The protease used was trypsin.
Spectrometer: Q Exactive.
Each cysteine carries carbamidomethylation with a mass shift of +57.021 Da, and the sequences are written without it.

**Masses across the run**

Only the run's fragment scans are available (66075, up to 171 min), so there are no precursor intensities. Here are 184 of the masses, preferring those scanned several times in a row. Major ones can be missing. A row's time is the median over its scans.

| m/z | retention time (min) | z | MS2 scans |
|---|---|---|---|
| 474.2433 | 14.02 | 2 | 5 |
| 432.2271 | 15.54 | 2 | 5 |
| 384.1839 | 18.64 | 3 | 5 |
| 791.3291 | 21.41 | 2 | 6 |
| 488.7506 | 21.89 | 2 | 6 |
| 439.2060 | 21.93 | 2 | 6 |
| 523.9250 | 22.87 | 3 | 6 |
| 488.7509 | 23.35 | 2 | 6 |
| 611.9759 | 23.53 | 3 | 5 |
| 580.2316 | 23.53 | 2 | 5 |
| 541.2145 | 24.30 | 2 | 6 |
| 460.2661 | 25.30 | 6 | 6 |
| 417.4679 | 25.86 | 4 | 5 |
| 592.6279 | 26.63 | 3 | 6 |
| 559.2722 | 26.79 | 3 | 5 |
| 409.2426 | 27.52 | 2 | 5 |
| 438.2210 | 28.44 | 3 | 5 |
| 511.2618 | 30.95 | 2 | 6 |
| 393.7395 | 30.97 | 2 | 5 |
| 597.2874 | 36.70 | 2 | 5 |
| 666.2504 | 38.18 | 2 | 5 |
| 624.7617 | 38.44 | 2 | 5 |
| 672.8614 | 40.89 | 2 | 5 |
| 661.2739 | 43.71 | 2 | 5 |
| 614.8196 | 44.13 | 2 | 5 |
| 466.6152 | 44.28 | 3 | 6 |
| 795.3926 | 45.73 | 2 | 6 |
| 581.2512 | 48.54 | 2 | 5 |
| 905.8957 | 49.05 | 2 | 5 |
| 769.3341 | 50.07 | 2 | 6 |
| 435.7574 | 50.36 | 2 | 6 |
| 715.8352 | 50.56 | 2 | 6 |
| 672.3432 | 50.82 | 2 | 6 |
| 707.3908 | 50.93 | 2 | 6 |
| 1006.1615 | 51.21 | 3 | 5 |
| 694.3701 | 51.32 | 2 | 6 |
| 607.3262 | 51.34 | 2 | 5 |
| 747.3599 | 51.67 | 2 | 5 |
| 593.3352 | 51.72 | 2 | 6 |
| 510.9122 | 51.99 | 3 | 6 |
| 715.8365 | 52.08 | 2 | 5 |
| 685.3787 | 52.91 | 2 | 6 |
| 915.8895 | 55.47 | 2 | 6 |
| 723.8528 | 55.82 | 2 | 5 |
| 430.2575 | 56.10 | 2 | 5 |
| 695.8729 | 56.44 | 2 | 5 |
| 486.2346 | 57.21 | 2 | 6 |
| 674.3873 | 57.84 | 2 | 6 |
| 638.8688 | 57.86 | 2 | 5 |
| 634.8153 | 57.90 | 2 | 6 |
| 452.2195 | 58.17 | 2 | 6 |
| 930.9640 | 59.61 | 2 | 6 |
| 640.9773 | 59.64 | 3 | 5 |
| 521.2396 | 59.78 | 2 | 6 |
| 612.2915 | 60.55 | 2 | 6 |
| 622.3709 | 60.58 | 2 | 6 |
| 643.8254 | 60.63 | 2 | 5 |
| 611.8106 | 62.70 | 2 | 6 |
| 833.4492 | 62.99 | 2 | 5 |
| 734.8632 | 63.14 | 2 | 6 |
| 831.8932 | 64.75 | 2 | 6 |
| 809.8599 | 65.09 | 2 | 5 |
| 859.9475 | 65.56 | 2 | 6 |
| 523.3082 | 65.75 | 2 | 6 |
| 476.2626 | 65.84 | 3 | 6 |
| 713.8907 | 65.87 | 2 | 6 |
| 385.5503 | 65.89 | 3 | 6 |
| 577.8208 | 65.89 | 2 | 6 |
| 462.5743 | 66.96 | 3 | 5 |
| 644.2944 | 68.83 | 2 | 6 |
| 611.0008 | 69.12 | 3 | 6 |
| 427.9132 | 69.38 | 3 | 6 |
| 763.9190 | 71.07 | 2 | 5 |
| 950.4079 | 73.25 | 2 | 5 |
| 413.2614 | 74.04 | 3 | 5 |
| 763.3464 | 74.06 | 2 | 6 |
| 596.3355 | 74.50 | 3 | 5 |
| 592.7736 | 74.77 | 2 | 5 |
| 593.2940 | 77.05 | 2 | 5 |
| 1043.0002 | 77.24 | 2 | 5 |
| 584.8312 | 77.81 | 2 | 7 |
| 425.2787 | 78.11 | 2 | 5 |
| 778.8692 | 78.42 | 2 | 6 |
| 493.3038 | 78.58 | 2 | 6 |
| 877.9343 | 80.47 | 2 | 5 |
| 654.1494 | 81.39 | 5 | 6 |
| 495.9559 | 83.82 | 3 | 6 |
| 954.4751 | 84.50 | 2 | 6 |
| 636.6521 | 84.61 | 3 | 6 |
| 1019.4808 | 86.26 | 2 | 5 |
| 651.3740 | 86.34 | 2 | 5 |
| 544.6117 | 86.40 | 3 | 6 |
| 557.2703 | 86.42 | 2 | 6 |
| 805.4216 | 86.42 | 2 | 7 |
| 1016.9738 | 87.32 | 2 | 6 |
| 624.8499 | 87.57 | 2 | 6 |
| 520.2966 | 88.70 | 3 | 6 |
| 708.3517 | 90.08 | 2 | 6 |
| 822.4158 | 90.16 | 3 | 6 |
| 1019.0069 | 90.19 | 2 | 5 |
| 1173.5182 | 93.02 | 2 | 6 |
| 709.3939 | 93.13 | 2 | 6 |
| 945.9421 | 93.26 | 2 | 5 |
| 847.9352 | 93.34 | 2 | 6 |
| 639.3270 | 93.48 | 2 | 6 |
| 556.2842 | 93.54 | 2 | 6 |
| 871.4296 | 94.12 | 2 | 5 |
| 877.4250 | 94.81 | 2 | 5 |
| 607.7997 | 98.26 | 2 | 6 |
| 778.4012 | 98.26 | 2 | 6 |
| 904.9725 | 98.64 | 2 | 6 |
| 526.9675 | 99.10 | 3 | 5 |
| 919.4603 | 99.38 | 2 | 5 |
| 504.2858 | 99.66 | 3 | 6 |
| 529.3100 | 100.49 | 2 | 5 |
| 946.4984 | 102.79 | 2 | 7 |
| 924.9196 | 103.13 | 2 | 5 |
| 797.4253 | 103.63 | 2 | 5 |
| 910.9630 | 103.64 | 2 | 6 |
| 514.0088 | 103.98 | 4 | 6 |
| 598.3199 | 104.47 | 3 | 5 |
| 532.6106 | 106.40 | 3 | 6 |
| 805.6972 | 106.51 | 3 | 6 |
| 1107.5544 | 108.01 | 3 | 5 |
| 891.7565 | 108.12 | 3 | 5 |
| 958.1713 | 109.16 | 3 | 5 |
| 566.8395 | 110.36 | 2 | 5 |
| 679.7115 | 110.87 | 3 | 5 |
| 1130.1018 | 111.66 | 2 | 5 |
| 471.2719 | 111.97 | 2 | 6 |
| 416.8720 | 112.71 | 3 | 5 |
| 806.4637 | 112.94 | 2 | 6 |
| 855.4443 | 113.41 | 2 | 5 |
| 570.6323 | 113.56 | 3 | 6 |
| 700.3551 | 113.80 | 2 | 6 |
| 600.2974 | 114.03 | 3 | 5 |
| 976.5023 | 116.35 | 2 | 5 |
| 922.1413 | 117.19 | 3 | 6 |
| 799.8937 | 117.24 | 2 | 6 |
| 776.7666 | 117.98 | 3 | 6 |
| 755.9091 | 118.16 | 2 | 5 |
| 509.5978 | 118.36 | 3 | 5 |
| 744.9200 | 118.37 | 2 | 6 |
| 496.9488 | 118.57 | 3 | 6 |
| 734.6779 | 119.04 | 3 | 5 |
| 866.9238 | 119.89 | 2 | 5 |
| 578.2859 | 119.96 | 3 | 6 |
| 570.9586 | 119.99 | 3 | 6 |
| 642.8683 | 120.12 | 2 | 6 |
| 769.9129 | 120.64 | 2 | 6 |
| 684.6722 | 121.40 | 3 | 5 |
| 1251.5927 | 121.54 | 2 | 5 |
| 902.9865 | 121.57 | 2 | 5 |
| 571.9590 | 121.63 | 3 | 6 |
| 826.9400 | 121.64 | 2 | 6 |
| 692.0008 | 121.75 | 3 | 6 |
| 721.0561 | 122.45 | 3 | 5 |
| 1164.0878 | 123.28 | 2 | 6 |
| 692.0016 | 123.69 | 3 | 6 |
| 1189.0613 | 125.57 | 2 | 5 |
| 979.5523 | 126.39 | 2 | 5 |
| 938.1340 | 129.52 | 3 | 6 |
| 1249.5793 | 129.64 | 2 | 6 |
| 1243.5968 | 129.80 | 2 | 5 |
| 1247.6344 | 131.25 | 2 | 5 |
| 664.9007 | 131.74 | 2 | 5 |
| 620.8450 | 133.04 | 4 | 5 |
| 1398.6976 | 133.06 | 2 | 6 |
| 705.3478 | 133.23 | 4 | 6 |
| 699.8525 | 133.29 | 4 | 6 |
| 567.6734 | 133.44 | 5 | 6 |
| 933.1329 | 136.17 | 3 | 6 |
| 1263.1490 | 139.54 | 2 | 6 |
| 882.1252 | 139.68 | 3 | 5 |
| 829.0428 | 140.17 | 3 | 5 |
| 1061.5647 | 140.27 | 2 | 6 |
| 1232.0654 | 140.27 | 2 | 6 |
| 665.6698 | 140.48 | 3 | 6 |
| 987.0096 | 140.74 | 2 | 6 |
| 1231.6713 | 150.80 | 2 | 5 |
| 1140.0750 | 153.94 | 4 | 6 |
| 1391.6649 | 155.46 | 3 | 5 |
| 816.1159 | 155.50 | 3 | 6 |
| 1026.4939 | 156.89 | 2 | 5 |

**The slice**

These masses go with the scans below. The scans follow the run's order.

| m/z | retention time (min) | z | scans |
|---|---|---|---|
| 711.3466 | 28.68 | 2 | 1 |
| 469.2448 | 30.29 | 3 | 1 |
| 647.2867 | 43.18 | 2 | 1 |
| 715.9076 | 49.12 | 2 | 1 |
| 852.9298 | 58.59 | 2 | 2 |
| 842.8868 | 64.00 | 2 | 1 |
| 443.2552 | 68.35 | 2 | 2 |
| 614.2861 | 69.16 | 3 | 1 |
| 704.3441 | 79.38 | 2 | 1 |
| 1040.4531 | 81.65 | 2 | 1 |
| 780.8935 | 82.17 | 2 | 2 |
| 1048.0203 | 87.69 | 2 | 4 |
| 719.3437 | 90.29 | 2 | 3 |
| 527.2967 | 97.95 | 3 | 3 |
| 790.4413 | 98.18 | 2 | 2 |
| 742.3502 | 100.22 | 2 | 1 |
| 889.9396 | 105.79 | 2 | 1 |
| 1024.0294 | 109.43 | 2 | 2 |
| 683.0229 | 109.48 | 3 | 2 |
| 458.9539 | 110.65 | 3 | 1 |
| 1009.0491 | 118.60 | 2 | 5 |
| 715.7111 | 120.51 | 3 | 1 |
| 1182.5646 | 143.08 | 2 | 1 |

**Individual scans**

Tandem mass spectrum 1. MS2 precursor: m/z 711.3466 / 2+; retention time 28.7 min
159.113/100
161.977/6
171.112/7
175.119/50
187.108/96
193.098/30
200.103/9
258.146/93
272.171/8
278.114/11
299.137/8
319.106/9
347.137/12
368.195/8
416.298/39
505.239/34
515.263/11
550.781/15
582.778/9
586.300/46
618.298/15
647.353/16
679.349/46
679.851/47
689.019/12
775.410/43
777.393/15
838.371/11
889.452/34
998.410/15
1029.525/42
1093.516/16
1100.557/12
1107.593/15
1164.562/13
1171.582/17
Peptide matches:
#1 SVAAGM[Oxidation]NPM[Oxidation]DLKR (prob. 0.60)
#2 SVAAGM[Oxidation]NP[Oxidation]MDLKR (prob. 0.10)
#3 something else (prob. 0.30)
Same sequence; the site is what is uncertain.
Matched peaks for the leading candidate:
  175.119 y1
  416.298 y3
  775.410 y6
  889.452 y7
  1093.516 y9
  1164.562 y10
  582.778 y10++
  618.298 y11++
  187.108 b2
  258.146 b3
  1100.557 y10-CH4SO
  550.781 y10-CH4SO++
  1171.582 y11-CH4SO
  586.300 y11-CH4SO++
  368.195 b5-H2O
  159.113 a2
  679.349 p-CH4SO++
  171.112 int(VA)
  200.103 int(AAG)
  319.106 int(GM[Oxidation]N)
  347.137 int(AAGM[Oxidation])
  679.851 p-CH4SO++ M+1

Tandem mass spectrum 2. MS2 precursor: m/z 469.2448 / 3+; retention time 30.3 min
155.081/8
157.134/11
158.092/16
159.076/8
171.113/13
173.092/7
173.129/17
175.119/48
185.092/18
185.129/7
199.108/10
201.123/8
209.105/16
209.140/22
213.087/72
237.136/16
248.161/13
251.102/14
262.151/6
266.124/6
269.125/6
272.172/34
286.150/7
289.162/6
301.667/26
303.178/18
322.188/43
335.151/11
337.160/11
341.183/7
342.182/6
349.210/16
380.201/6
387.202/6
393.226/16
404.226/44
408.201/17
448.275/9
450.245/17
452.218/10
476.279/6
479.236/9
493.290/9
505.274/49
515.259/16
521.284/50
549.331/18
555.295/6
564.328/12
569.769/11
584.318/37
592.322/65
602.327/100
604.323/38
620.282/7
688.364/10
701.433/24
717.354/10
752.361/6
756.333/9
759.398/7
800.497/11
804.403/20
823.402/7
Peptide matches:
#1 AIHAGAAPDPTTGAR (prob. 0.99)
Matched peaks:
  175.119 y1
  303.178 y3
  404.226 y4
  505.274 y5
  602.327 y6
  301.667 y6++
  717.354 y7
  185.129 b2
  322.188 b3
  393.226 b4
  450.245 b5
  521.284 b6
  592.322 b7
  804.403 b9
  158.092 y1-NH3
  286.150 y3-NH3
  387.202 y4-NH3
  584.318 y6-H2O
  157.134 a2
  493.290 a6
  564.328 a7
  159.076 int(TG)
  171.113 int(PT-CO)
  185.092 int(PD-CO)
  199.108 int(PT)
  209.105 int(HA)
  213.087 int(PD)
  266.124 int(HAG)
  337.160 int(HAGA)

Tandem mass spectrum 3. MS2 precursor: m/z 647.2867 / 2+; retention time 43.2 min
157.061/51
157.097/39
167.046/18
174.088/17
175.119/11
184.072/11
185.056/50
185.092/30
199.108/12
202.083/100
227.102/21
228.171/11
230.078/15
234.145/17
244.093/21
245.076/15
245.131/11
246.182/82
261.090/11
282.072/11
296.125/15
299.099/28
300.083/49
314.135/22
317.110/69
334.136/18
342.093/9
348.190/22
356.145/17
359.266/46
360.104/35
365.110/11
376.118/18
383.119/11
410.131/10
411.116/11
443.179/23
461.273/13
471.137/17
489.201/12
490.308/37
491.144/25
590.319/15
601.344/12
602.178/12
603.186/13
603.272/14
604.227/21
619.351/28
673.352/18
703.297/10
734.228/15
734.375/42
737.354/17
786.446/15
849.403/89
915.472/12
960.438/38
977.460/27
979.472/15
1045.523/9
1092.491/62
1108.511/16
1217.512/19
Peptide matches:
#1 SNDENDEMLVK (prob. 0.99)
Matched peaks:
  246.182 y2
  359.266 y3
  490.308 y4
  619.351 y5
  734.375 y6
  977.460 y8
  1092.491 y9
  202.083 b2
  317.110 b3
  228.171 y2-H2O
  601.344 y5-H2O
  960.438 y8-NH3
  184.072 b2-H2O
  185.056 b2-NH3
  299.099 b3-H2O
  300.083 b3-NH3
  174.088 a2
  230.078 int(ND)
  244.093 int(EN)
  245.076 int(DE)
  245.131 int(ML)
  261.090 int(EM)
  376.118 int(DEM)
  489.201 int(DEML)

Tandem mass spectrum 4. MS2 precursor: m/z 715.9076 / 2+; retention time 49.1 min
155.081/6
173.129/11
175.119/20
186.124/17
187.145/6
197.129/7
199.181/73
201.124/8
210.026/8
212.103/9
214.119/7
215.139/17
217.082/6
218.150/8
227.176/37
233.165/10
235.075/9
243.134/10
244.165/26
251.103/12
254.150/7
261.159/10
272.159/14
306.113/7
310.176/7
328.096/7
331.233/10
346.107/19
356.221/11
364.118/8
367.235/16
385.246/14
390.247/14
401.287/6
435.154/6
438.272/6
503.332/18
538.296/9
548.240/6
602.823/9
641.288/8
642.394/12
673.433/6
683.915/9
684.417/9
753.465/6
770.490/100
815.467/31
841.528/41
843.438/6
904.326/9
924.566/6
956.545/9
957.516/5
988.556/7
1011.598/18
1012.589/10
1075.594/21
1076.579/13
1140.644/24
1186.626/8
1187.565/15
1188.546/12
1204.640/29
Peptide matches:
#1 LIESM[Oxidation]APGIISRK (prob. 0.99)
Matched peaks:
  390.247 y3
  503.332 y4
  673.433 y6
  770.490 y7
  841.528 y8
  988.556 y9
  1075.594 y10
  538.296 y10++
  1204.640 y11
  602.823 y11++
  227.176 b2
  356.221 b3
  753.465 y7-NH3
  924.566 y9-CH4SO
  1011.598 y10-CH4SO
  1140.644 y11-CH4SO
  1186.626 y11-H2O
  199.181 a2
  155.081 int(PG)
  173.129 int(IS-CO)
  201.124 int(IS)
  215.139 int(IE-CO)
  217.082 int(ES)
  235.075 int(SM[Oxidation])
  243.134 int(IE)
  306.113 int(SM[Oxidation]A)
  346.107 int(ESM[Oxidation]-H2O)
  364.118 int(ESM[Oxidation])
  435.154 int(ESM[Oxidation]A)

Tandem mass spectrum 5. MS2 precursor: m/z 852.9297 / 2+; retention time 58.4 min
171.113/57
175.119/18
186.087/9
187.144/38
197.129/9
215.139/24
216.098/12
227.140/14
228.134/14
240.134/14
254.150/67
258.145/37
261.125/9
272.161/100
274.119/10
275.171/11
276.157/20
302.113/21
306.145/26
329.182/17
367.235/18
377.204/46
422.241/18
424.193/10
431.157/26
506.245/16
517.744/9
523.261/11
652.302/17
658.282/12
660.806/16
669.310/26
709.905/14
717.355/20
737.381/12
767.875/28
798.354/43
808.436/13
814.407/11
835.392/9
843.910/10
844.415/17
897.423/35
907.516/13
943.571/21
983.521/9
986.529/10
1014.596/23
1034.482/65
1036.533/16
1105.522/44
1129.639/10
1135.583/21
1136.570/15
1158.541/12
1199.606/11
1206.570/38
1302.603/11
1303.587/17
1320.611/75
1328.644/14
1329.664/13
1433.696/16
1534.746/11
Peptide matches: no confident match

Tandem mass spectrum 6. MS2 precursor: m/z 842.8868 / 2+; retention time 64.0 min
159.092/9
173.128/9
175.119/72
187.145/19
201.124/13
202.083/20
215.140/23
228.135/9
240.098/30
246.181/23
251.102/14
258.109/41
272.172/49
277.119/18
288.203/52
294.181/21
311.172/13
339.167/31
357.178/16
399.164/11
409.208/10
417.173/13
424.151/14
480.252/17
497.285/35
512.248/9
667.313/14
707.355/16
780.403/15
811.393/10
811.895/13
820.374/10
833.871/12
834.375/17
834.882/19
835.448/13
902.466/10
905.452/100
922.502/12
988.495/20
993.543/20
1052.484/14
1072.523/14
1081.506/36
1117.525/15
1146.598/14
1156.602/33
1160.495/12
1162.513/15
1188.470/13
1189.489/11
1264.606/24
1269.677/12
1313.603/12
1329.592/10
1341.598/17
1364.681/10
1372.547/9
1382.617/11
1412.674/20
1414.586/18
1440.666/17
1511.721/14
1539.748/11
Peptide matches:
#1 EQVFEM[Oxidation]PTGGAAIM[Dioxidation]R (prob. 0.35)
#2 something else (prob. 0.65)
Matched peaks:
  175.119 y1
  707.355 y7
  905.452 y9
  1052.484 y10
  258.109 b2
  357.178 b3
  988.495 y10-CH4SO
  1264.606 y12-CH4SO
  240.098 b2-H2O
  339.167 b3-H2O
  834.375 p-NH3++
  834.882 p-NH3++ M+1

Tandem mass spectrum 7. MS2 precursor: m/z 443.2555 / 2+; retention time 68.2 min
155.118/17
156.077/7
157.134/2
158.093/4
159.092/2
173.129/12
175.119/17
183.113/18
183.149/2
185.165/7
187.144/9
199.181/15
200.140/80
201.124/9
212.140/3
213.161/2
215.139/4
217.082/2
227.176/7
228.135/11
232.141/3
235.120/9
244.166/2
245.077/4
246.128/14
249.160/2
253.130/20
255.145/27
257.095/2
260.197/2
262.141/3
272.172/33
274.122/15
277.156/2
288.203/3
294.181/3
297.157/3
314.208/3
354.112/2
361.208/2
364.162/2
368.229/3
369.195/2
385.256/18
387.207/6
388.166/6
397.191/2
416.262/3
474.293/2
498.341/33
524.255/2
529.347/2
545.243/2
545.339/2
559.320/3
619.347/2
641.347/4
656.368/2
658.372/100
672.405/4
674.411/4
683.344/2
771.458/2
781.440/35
Peptide matches:
#1 NICLIPR (prob. 0.99)
Matched peaks:
  175.119 y1
  272.172 y2
  385.256 y3
  498.341 y4
  658.372 y5
  771.458 y6
  228.135 b2
  388.166 b3
  158.093 y1-NH3
  255.145 y2-NH3
  368.229 y3-NH3
  641.347 y5-NH3
  200.140 a2
  199.181 int(LI-CO)
  227.176 int(LI)
  246.128 int(IC-CO)
  274.122 int(IC)
  387.207 int(ICL)

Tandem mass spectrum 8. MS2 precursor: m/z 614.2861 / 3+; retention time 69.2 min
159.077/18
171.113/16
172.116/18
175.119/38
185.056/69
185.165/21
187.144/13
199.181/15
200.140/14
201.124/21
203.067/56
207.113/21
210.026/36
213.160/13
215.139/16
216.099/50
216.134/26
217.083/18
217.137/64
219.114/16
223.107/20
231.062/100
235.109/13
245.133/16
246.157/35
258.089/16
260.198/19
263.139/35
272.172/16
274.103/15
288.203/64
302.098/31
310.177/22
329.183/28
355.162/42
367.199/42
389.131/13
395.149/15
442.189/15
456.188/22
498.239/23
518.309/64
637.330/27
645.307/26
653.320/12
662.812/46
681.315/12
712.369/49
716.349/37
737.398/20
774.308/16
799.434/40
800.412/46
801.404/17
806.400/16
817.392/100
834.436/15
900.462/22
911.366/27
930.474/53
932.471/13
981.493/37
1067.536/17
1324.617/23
Peptide matches:
#1 DDASKPCHLTAFMGYK (prob. 0.99)
Matched peaks:
  310.177 y2
  367.199 y3
  498.239 y4
  645.307 y5
  716.349 y6
  817.392 y7
  930.474 y8
  1067.536 y9
  1324.617 y11
  662.812 y11++
  231.062 b2
  302.098 b3
  389.131 b4
  774.308 b7
  911.366 b8
  456.188 b8++
  203.067 a2
  274.103 a3
  395.149 int(PCH)

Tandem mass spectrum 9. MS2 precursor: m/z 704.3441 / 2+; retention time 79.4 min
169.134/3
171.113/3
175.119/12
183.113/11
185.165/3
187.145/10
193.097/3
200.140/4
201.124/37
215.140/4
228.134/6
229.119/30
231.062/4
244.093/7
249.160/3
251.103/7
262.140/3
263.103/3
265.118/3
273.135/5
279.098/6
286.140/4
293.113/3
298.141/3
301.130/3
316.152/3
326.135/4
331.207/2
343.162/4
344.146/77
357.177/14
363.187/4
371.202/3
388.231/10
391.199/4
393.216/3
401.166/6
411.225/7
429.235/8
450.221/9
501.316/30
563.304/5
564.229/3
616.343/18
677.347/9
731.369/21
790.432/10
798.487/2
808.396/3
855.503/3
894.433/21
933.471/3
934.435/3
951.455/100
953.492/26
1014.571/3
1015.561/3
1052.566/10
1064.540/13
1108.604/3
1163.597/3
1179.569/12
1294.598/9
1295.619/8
Peptide matches: none found

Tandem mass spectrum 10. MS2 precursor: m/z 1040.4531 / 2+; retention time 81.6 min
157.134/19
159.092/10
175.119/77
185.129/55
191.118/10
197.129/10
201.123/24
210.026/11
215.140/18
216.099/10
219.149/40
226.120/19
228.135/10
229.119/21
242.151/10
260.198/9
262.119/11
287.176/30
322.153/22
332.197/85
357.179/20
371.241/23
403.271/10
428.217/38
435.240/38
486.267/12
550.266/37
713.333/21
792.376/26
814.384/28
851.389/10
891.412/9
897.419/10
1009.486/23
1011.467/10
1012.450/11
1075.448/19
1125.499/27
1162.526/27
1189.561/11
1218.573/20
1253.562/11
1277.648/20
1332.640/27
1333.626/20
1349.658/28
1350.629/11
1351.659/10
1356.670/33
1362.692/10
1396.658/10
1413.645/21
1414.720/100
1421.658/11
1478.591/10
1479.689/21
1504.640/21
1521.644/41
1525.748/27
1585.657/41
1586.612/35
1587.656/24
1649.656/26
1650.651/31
Peptide matches:
#1 LAFVGDCQNNM[Oxidation]TYDLM[Oxidation]R (prob. 0.99)
Matched peaks:
  175.119 y1
  322.153 y2
  435.240 y3
  550.266 y4
  713.333 y5
  814.384 y6
  1075.448 y8
  1649.656 y13
  185.129 b2
  332.197 b3
  891.412 b8
  371.241 y3-CH4SO
  486.267 y4-CH4SO
  897.419 y7-CH4SO
  1125.499 y9-CH4SO
  1253.562 y10-CH4SO
  157.134 a2
  1650.651 y13 M+1

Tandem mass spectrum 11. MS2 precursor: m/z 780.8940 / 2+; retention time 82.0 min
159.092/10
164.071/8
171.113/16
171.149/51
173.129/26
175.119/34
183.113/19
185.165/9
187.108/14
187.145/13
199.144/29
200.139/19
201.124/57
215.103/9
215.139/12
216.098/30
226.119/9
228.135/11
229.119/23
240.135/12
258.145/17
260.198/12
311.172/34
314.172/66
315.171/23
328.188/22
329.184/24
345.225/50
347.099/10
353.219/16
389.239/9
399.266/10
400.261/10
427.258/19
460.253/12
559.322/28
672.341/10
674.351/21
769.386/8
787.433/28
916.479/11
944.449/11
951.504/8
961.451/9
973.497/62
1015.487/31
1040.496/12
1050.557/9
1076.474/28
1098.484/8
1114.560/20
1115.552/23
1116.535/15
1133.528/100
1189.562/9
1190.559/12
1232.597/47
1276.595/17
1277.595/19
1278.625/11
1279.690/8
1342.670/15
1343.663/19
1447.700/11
Peptide matches:
#1 ISQVCGELDVDGLR (prob. 0.99)
Matched peaks:
  175.119 y1
  345.225 y3
  460.253 y4
  559.322 y5
  674.351 y6
  787.433 y7
  916.479 y8
  973.497 y9
  1133.528 y10
  1232.597 y11
  1447.700 y13
  201.124 b2
  329.184 b3
  183.113 b2-H2O
  311.172 b3-H2O
  173.129 a2
  171.113 int(GL)
  187.108 int(DV-CO)
  200.139 int(QV-CO)
  215.103 int(DV)
  216.098 int(SQ)
  228.135 int(QV)
  229.119 int(LD)
  328.188 int(LDV)

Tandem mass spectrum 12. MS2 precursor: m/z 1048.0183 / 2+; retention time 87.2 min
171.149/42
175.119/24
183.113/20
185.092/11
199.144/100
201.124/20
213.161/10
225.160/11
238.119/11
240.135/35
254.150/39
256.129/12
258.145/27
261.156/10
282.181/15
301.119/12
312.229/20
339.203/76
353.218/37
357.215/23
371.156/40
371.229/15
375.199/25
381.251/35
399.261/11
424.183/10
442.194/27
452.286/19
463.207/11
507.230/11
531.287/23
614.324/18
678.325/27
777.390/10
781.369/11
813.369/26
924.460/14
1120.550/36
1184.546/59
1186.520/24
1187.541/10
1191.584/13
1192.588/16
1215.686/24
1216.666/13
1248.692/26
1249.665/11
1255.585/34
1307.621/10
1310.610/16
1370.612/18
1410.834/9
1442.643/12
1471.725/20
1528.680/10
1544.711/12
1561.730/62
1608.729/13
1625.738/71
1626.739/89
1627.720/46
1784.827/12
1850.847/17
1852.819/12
Peptide matches:
#1 VVISAPSADAPM[Dioxidation]FVM[Oxidation]GVNNK (prob. 0.85)
#2 something else (prob. 0.15)
Matched peaks:
  261.156 y2
  375.199 y3
  531.287 y5
  678.325 y6
  777.390 y7
  924.460 y8
  1184.546 y10
  1255.585 y11
  1370.612 y12
  1528.680 y14
  1625.738 y15
  813.369 y15++
  199.144 b2
  312.229 b3
  399.261 b4
  614.324 y6-CH4SO
  1120.550 y10-CH4SO
  1191.584 y11-CH4SO
  1561.730 y15-CH4SO
  781.369 y15-CH4SO++
  381.251 b4-H2O
  452.286 b5-H2O
  171.149 a2
  238.119 int(SAP-H2O)
  256.129 int(SAP)
  371.156 int(PSAD)
  371.229 int(VISA)
  442.194 int(PSADA)
  507.230 int(PM[Dioxidation]FV)
  1192.588 y11-CH4SO M+1
  1626.739 y15 M+1

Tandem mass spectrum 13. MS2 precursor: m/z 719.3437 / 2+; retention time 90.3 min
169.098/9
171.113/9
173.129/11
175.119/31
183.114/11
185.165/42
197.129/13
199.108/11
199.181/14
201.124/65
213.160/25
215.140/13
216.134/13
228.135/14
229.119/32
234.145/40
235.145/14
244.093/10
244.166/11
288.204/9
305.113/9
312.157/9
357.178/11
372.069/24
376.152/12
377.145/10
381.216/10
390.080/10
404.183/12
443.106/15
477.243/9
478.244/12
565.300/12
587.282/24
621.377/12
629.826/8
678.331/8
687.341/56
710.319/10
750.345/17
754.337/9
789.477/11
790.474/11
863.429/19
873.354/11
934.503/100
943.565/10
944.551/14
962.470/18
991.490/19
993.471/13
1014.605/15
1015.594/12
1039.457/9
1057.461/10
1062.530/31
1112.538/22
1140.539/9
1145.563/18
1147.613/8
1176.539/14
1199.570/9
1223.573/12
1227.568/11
Peptide matches: none found

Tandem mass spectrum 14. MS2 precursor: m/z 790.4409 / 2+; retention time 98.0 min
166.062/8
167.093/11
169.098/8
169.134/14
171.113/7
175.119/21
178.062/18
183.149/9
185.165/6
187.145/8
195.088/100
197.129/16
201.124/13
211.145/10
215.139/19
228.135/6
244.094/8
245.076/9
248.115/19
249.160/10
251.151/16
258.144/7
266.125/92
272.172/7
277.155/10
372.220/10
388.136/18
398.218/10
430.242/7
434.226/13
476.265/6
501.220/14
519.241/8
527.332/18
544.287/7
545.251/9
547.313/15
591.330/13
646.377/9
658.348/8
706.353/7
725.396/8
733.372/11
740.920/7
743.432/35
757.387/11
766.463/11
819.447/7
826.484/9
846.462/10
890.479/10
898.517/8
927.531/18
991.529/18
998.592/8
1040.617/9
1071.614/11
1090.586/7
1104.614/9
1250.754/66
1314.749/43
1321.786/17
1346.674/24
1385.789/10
Peptide matches:
#1 GHAPLLTALDIGVM[Oxidation]R (prob. 0.99)
Matched peaks:
  175.119 y1
  591.330 y5
  706.353 y6
  819.447 y7
  890.479 y8
  991.529 y9
  1104.614 y10
  1314.749 y12
  1385.789 y13
  195.088 b2
  266.125 b3
  476.265 b5
  527.332 y5-CH4SO
  826.484 y8-CH4SO
  927.531 y9-CH4SO
  1040.617 y10-CH4SO
  1250.754 y12-CH4SO
  1321.786 y13-CH4SO
  248.115 b3-H2O
  167.093 a2
  169.098 int(AP)
  171.113 int(IG)
  183.149 int(PL-CO)
  187.145 int(LT-CO)
  197.129 int(LT-H2O)
  211.145 int(PL)
  215.139 int(LT)

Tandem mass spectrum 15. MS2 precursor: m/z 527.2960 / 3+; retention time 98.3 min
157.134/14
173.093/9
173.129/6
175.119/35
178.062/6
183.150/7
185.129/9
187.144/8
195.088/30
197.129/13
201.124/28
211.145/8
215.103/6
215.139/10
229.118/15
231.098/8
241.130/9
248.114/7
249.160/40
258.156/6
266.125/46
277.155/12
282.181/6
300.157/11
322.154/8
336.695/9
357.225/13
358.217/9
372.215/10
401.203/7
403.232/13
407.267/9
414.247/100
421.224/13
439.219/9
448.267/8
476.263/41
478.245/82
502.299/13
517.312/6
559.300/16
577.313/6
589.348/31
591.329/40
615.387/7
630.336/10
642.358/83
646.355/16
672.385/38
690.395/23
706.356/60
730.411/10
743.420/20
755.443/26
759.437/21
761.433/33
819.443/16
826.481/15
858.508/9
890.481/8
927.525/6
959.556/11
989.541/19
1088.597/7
Same neutral mass as scan 14, in a different charge state and at about the same time. Shared peaks include that scan's b2, b3, b5, y1, y5, y6, y7 and y8.
Peptide matches:
#1 GHAPLLTALDIGVM[Oxidation]R (prob. 0.99)
Matched peaks:
  175.119 y1
  322.154 y2
  421.224 y3
  478.245 y4
  591.329 y5
  706.356 y6
  819.443 y7
  890.481 y8
  195.088 b2
  266.125 b3
  476.263 b5
  589.348 b6
  690.395 b7
  761.433 b8
  989.541 b10
  258.156 y2-CH4SO
  357.225 y3-CH4SO
  414.247 y4-CH4SO
  642.358 y6-CH4SO
  755.443 y7-CH4SO
  826.481 y8-CH4SO
  927.525 y9-CH4SO
  248.114 b3-H2O
  672.385 b7-H2O
  336.695 b7-H2O++
  743.420 b8-H2O
  372.215 b8-H2O++
  448.267 a5
  157.134 int(AL-CO)
  173.093 int(TA)
  183.150 int(PL-CO)
  185.129 int(AL)
  187.144 int(LT-CO)
  197.129 int(LT-H2O)
  201.124 int(LD-CO)
  211.145 int(PL)
  215.139 int(LT)
  229.118 int(LD)
  282.181 int(APL)
  300.157 int(ALD)
  401.203 int(TALD)

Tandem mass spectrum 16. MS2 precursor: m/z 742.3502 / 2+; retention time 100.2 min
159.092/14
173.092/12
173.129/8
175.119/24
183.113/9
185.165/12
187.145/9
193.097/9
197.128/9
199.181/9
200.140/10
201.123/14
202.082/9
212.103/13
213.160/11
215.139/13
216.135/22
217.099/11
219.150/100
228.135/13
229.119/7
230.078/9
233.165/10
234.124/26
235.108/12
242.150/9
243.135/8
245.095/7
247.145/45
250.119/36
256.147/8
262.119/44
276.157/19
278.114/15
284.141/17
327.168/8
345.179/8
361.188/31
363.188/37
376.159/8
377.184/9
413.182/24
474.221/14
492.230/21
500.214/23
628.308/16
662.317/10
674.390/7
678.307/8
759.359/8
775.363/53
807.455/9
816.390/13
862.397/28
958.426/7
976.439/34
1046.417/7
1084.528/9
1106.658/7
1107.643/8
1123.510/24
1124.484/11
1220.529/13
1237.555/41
Peptide matches:
#1 VFNFNSPWESKE (prob. 0.99)
Matched peaks:
  276.157 y2
  363.188 y3
  492.230 y4
  678.307 y5
  775.363 y6
  862.397 y7
  976.439 y8
  1123.510 y9
  1237.555 y10
  247.145 b2
  361.188 b3
  345.179 y3-H2O
  474.221 y4-H2O
  958.426 y8-H2O
  1220.529 y10-NH3
  219.150 a2
  202.082 int(NS)
  216.135 int(SK)
  234.124 int(FN-CO)
  256.147 int(PW-CO)
  262.119 int(FN)
  284.141 int(PW)
  376.159 int(NFN)
  413.182 int(PWE)
  500.214 int(SPWE)
  628.308 int(PWESK)
  159.092 Imm-W

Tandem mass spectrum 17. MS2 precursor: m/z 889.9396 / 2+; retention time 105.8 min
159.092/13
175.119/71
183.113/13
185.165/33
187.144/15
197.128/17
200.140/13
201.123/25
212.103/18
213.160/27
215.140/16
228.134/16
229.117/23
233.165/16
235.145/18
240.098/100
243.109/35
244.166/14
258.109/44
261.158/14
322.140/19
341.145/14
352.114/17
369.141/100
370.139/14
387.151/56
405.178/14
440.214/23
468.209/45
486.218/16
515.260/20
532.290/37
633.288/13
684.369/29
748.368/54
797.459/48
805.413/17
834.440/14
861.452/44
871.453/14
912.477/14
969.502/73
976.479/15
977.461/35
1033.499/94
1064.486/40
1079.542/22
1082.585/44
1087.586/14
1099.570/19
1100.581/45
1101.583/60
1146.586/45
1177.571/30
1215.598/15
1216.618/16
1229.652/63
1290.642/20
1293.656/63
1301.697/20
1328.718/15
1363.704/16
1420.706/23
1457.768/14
Peptide matches:
#1 EQEVFIGDLPLM[Oxidation]TDR (prob. 0.99)
Matched peaks:
  175.119 y1
  748.368 y6
  861.452 y7
  976.479 y8
  1033.499 y9
  1146.586 y10
  1293.656 y11
  258.109 b2
  387.151 b3
  486.218 b4
  633.288 b5
  684.369 y6-CH4SO
  912.477 y8-CH4SO
  969.502 y9-CH4SO
  1082.585 y10-CH4SO
  1229.652 y11-CH4SO
  1328.718 y12-CH4SO
  1457.768 y13-CH4SO
  240.098 b2-H2O
  369.141 b3-H2O
  468.209 b4-H2O

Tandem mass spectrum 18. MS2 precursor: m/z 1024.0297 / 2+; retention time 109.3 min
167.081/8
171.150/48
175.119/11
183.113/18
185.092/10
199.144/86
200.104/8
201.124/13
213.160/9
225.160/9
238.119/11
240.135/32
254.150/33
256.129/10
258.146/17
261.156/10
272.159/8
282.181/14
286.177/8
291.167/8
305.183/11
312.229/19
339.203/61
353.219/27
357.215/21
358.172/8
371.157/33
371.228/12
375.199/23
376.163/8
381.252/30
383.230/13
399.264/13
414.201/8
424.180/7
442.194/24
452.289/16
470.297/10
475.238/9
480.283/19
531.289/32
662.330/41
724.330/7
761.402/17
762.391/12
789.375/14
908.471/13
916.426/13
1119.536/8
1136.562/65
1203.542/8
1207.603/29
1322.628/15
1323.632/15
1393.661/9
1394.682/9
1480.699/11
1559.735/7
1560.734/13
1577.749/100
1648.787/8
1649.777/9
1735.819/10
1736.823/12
Compared with scan 12, the neutral mass is about 47.98 Da lighter. Recurring here: that scan's b2, b3, b4, y2, y3 and y5. Shifted by that mass: that scan's y10 to 1136.562, y11 to 1207.603, y12 to 1322.628, y14 to 1480.699, y15 to 1577.749.
Peptide matches:
#1 VVISAPSADAPMFVMGVNNK (prob. 0.99)
Matched peaks:
  261.156 y2
  375.199 y3
  531.289 y5
  662.330 y6
  761.402 y7
  908.471 y8
  1136.562 y10
  1207.603 y11
  1322.628 y12
  1393.661 y13
  1480.699 y14
  1577.749 y15
  789.375 y15++
  1648.787 y16
  1735.819 y17
  199.144 b2
  312.229 b3
  399.264 b4
  470.297 b5
  358.172 y3-NH3
  1119.536 y10-NH3
  1559.735 y15-H2O
  1560.734 y15-NH3
  381.252 b4-H2O
  452.289 b5-H2O
  171.150 a2
  167.081 int(PS-H2O)
  183.113 int(IS-H2O)
  185.092 int(PS)
  201.124 int(IS)
  213.160 int(VI)
  238.119 int(SAP-H2O)
  254.150 int(ISA-H2O)
  256.129 int(SAP)
  272.159 int(ISA)
  371.157 int(PSAD)
  371.228 int(VISA)
  442.194 int(PSADA)
  475.238 int(PMFV)
  1323.632 y12 M+1
  1649.777 y16 M+1
  1736.823 y17 M+1

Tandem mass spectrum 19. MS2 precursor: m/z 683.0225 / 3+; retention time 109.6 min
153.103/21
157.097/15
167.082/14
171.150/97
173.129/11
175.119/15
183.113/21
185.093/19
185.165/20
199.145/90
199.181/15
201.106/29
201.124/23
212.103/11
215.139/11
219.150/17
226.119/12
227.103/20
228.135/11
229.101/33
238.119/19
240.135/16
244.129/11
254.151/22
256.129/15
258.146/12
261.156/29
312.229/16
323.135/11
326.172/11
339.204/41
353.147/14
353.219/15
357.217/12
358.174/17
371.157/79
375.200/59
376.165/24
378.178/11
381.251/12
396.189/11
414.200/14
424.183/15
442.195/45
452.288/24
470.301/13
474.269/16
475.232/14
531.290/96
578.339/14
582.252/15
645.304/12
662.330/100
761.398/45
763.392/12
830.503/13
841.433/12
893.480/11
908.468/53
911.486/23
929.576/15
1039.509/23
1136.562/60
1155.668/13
Same neutral mass as scan 18, in a different charge state and at about the same time. Recurring here: scan 18's b5, y2, y3, y5, y6, y7, y8 and y10.
Peptide matches:
#1 VVISAPSADAPMFVMGVNNK (prob. 0.99)
Matched peaks:
  261.156 y2
  375.200 y3
  474.269 y4
  531.290 y5
  662.330 y6
  761.398 y7
  908.468 y8
  1039.509 y9
  1136.562 y10
  199.145 b2
  312.229 b3
  470.301 b5
  911.486 b10
  244.129 y2-NH3
  358.174 y3-NH3
  645.304 y6-NH3
  381.251 b4-H2O
  452.288 b5-H2O
  893.480 b10-H2O
  171.150 a2
  157.097 int(GV)
  167.082 int(PS-H2O)
  173.129 int(IS-CO)
  183.113 int(IS-H2O)
  185.093 int(PS)
  201.106 int(PM-CO)
  201.124 int(IS)
  229.101 int(PM)
  238.119 int(SAP-H2O)
  256.129 int(SAP)
  371.157 int(PSAD)
  442.195 int(PSADA)

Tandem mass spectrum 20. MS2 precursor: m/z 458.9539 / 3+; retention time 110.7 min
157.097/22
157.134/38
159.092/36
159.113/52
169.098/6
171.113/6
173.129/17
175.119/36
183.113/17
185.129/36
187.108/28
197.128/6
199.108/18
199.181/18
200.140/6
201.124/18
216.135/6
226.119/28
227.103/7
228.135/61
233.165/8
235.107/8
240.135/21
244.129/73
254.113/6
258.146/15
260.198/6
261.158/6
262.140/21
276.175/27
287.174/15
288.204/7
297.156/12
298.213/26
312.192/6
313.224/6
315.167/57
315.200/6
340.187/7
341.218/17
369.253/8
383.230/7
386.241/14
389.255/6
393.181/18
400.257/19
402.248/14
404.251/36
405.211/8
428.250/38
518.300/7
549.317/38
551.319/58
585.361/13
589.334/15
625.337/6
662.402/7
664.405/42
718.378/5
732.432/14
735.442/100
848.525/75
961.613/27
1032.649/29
Peptide matches:
#1 VSGVALLALFKEK (prob. 0.99)
Matched peaks:
  404.251 y3
  551.319 y4
  664.405 y5
  735.442 y6
  848.525 y7
  961.613 y8
  1032.649 y9
  187.108 b2
  244.129 b3
  258.146 y2-H2O
  386.241 y3-H2O
  169.098 b2-H2O
  226.119 b3-H2O
  159.113 a2
  216.135 a3
  157.097 int(GV)
  157.134 int(AL-CO)
  171.113 int(VA)
  185.129 int(AL)
  228.135 int(GVA)
  233.165 int(LF-CO)
  261.158 int(LF)
  298.213 int(ALL)
  315.167 int(SGVA)
  341.218 int(GVAL)
  369.253 int(ALLA)
  389.255 int(LFK)
  405.211 int(FKE)
  518.300 int(LFKE)

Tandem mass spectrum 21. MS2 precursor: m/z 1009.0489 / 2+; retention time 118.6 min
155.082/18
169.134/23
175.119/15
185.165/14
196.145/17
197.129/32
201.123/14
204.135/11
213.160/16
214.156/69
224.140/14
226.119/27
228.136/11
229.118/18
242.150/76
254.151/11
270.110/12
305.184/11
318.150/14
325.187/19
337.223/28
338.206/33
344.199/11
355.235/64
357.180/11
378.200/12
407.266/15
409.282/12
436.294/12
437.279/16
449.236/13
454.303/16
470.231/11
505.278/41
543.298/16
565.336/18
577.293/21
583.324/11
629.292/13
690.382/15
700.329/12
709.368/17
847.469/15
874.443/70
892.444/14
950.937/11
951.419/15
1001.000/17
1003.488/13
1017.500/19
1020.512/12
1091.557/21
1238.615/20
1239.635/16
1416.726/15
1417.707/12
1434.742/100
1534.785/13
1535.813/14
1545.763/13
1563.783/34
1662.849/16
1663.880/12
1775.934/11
Peptide matches:
#1 QILVEPVFAQW[Oxidation]IQASSGK (prob. 0.75)
#2 something else (prob. 0.25)
Matched peaks:
  204.135 y2
  378.200 y4
  449.236 y5
  577.293 y6
  690.382 y7
  1020.512 y9
  1091.557 y10
  1238.615 y11
  1434.742 y13
  1563.783 y14
  1662.849 y15
  1775.934 y16
  242.150 b2
  355.235 b3
  454.303 b4
  874.443 y8-H2O
  1003.488 y9-NH3
  1416.726 y13-H2O
  1417.707 y13-NH3
  1545.763 y14-H2O
  224.140 b2-H2O
  337.223 b3-H2O
  338.206 b3-NH3
  436.294 b4-H2O
  437.279 b4-NH3
  565.336 b5-H2O
  214.156 a2
  169.134 int(PV-CO)
  185.165 int(LV-CO)
  197.129 int(PV)
  201.123 int(VE-CO)
  213.160 int(LV)
  229.118 int(VE)
  344.199 int(PVF)

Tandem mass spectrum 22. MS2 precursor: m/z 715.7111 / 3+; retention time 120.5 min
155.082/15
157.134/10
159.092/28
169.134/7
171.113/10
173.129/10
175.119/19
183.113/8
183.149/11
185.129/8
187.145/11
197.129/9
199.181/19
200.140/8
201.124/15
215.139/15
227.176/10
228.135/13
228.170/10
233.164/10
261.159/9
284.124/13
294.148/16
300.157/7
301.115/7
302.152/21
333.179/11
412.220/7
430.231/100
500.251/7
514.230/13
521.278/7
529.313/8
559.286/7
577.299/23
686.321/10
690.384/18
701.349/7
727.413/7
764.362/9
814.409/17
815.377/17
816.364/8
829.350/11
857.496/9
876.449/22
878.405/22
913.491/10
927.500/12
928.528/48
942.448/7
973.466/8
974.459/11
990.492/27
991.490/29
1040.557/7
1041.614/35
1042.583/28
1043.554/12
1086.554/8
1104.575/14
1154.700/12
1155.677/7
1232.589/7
Peptide matches:
#1 KVPGFPTWEINGELFPGEK (prob. 0.99)
Matched peaks:
  333.179 y3
  430.231 y4
  577.299 y5
  690.384 y6
  876.449 y8
  990.492 y9
  228.170 b2
  529.313 b5
  727.413 b7
  913.491 b8
  412.220 y4-H2O
  559.286 y5-H2O
  973.466 y9-NH3
  1086.554 y10-NH3
  183.113 b4-NH3++
  991.490 b18-NH3++
  284.124 int(PGE)
  300.157 int(GEL)
  301.115 int(NGE)
  302.152 int(PGF)
  500.251 int(PGFPT)
  514.230 int(PTWE)
  159.092 Imm-W

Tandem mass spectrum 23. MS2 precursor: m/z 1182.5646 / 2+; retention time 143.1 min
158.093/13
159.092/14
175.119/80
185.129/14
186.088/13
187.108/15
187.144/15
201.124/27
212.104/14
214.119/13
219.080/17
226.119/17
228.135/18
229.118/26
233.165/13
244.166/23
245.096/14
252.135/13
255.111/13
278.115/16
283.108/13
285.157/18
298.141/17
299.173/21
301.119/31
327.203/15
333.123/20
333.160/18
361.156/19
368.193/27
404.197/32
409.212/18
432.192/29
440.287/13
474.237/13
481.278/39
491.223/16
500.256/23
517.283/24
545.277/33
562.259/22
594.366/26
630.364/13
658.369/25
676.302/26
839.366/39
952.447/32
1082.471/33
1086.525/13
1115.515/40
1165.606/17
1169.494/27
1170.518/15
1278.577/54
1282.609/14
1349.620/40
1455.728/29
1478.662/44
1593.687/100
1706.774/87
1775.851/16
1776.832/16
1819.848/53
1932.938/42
Peptide matches:
#1 AM[Oxidation]GGVLLIDEAYYLYNASNDR (prob. 0.99)
Matched peaks:
  175.119 y1
  491.223 y4
  562.259 y5
  676.302 y6
  839.366 y7
  952.447 y8
  1115.515 y9
  1278.577 y10
  1349.620 y11
  1478.662 y12
  1593.687 y13
  1706.774 y14
  1819.848 y15
  1932.938 y16
  219.080 b2
  333.123 b4
  432.192 b5
  545.277 b6
  158.093 y1-NH3
  212.104 b3-CH4SO
  368.193 b5-CH4SO
  481.278 b6-CH4SO
  594.366 b7-CH4SO
  404.197 a5
  517.283 a6
  186.088 int(NA)
  201.124 int(ID-CO)
  214.119 int(GGV)
  229.118 int(ID)
  278.115 int(YN)
  327.203 int(GGVL)
  361.156 int(M[Oxidation]GGV)

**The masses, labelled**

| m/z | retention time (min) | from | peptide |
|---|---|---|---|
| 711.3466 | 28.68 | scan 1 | SVAAGM[Oxidation]NPM[Oxidation]DLKR (uncertain) |
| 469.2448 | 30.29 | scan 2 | AIHAGAAPDPTTGAR |
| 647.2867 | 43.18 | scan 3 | SNDENDEMLVK |
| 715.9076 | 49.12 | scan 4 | LIESM[Oxidation]APGIISRK |
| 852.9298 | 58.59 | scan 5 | unassigned |
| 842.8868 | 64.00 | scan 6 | EQVFEM[Oxidation]PTGGAAIM[Dioxidation]R (only a guess) |
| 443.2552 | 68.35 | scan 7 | NICLIPR |
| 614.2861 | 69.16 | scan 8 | DDASKPCHLTAFMGYK |
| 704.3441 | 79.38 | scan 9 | unassigned |
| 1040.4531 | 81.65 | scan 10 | LAFVGDCQNNM[Oxidation]TYDLM[Oxidation]R |
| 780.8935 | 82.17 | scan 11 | ISQVCGELDVDGLR |
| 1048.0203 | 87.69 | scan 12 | VVISAPSADAPM[Dioxidation]FVM[Oxidation]GVNNK |
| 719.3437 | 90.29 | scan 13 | unassigned |
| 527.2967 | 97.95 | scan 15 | GHAPLLTALDIGVM[Oxidation]R |
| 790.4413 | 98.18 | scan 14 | GHAPLLTALDIGVM[Oxidation]R |
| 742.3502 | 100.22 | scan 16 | VFNFNSPWESKE |
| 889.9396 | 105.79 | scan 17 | EQEVFIGDLPLM[Oxidation]TDR |
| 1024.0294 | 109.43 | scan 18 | VVISAPSADAPMFVMGVNNK |
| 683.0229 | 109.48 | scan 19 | VVISAPSADAPMFVMGVNNK |
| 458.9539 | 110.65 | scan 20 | VSGVALLALFKEK |
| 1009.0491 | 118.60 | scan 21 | QILVEPVFAQW[Oxidation]IQASSGK (uncertain) |
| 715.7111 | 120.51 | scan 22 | KVPGFPTWEINGELFPGEK |
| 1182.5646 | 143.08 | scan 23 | AM[Oxidation]GGVLLIDEAYYLYNASNDR |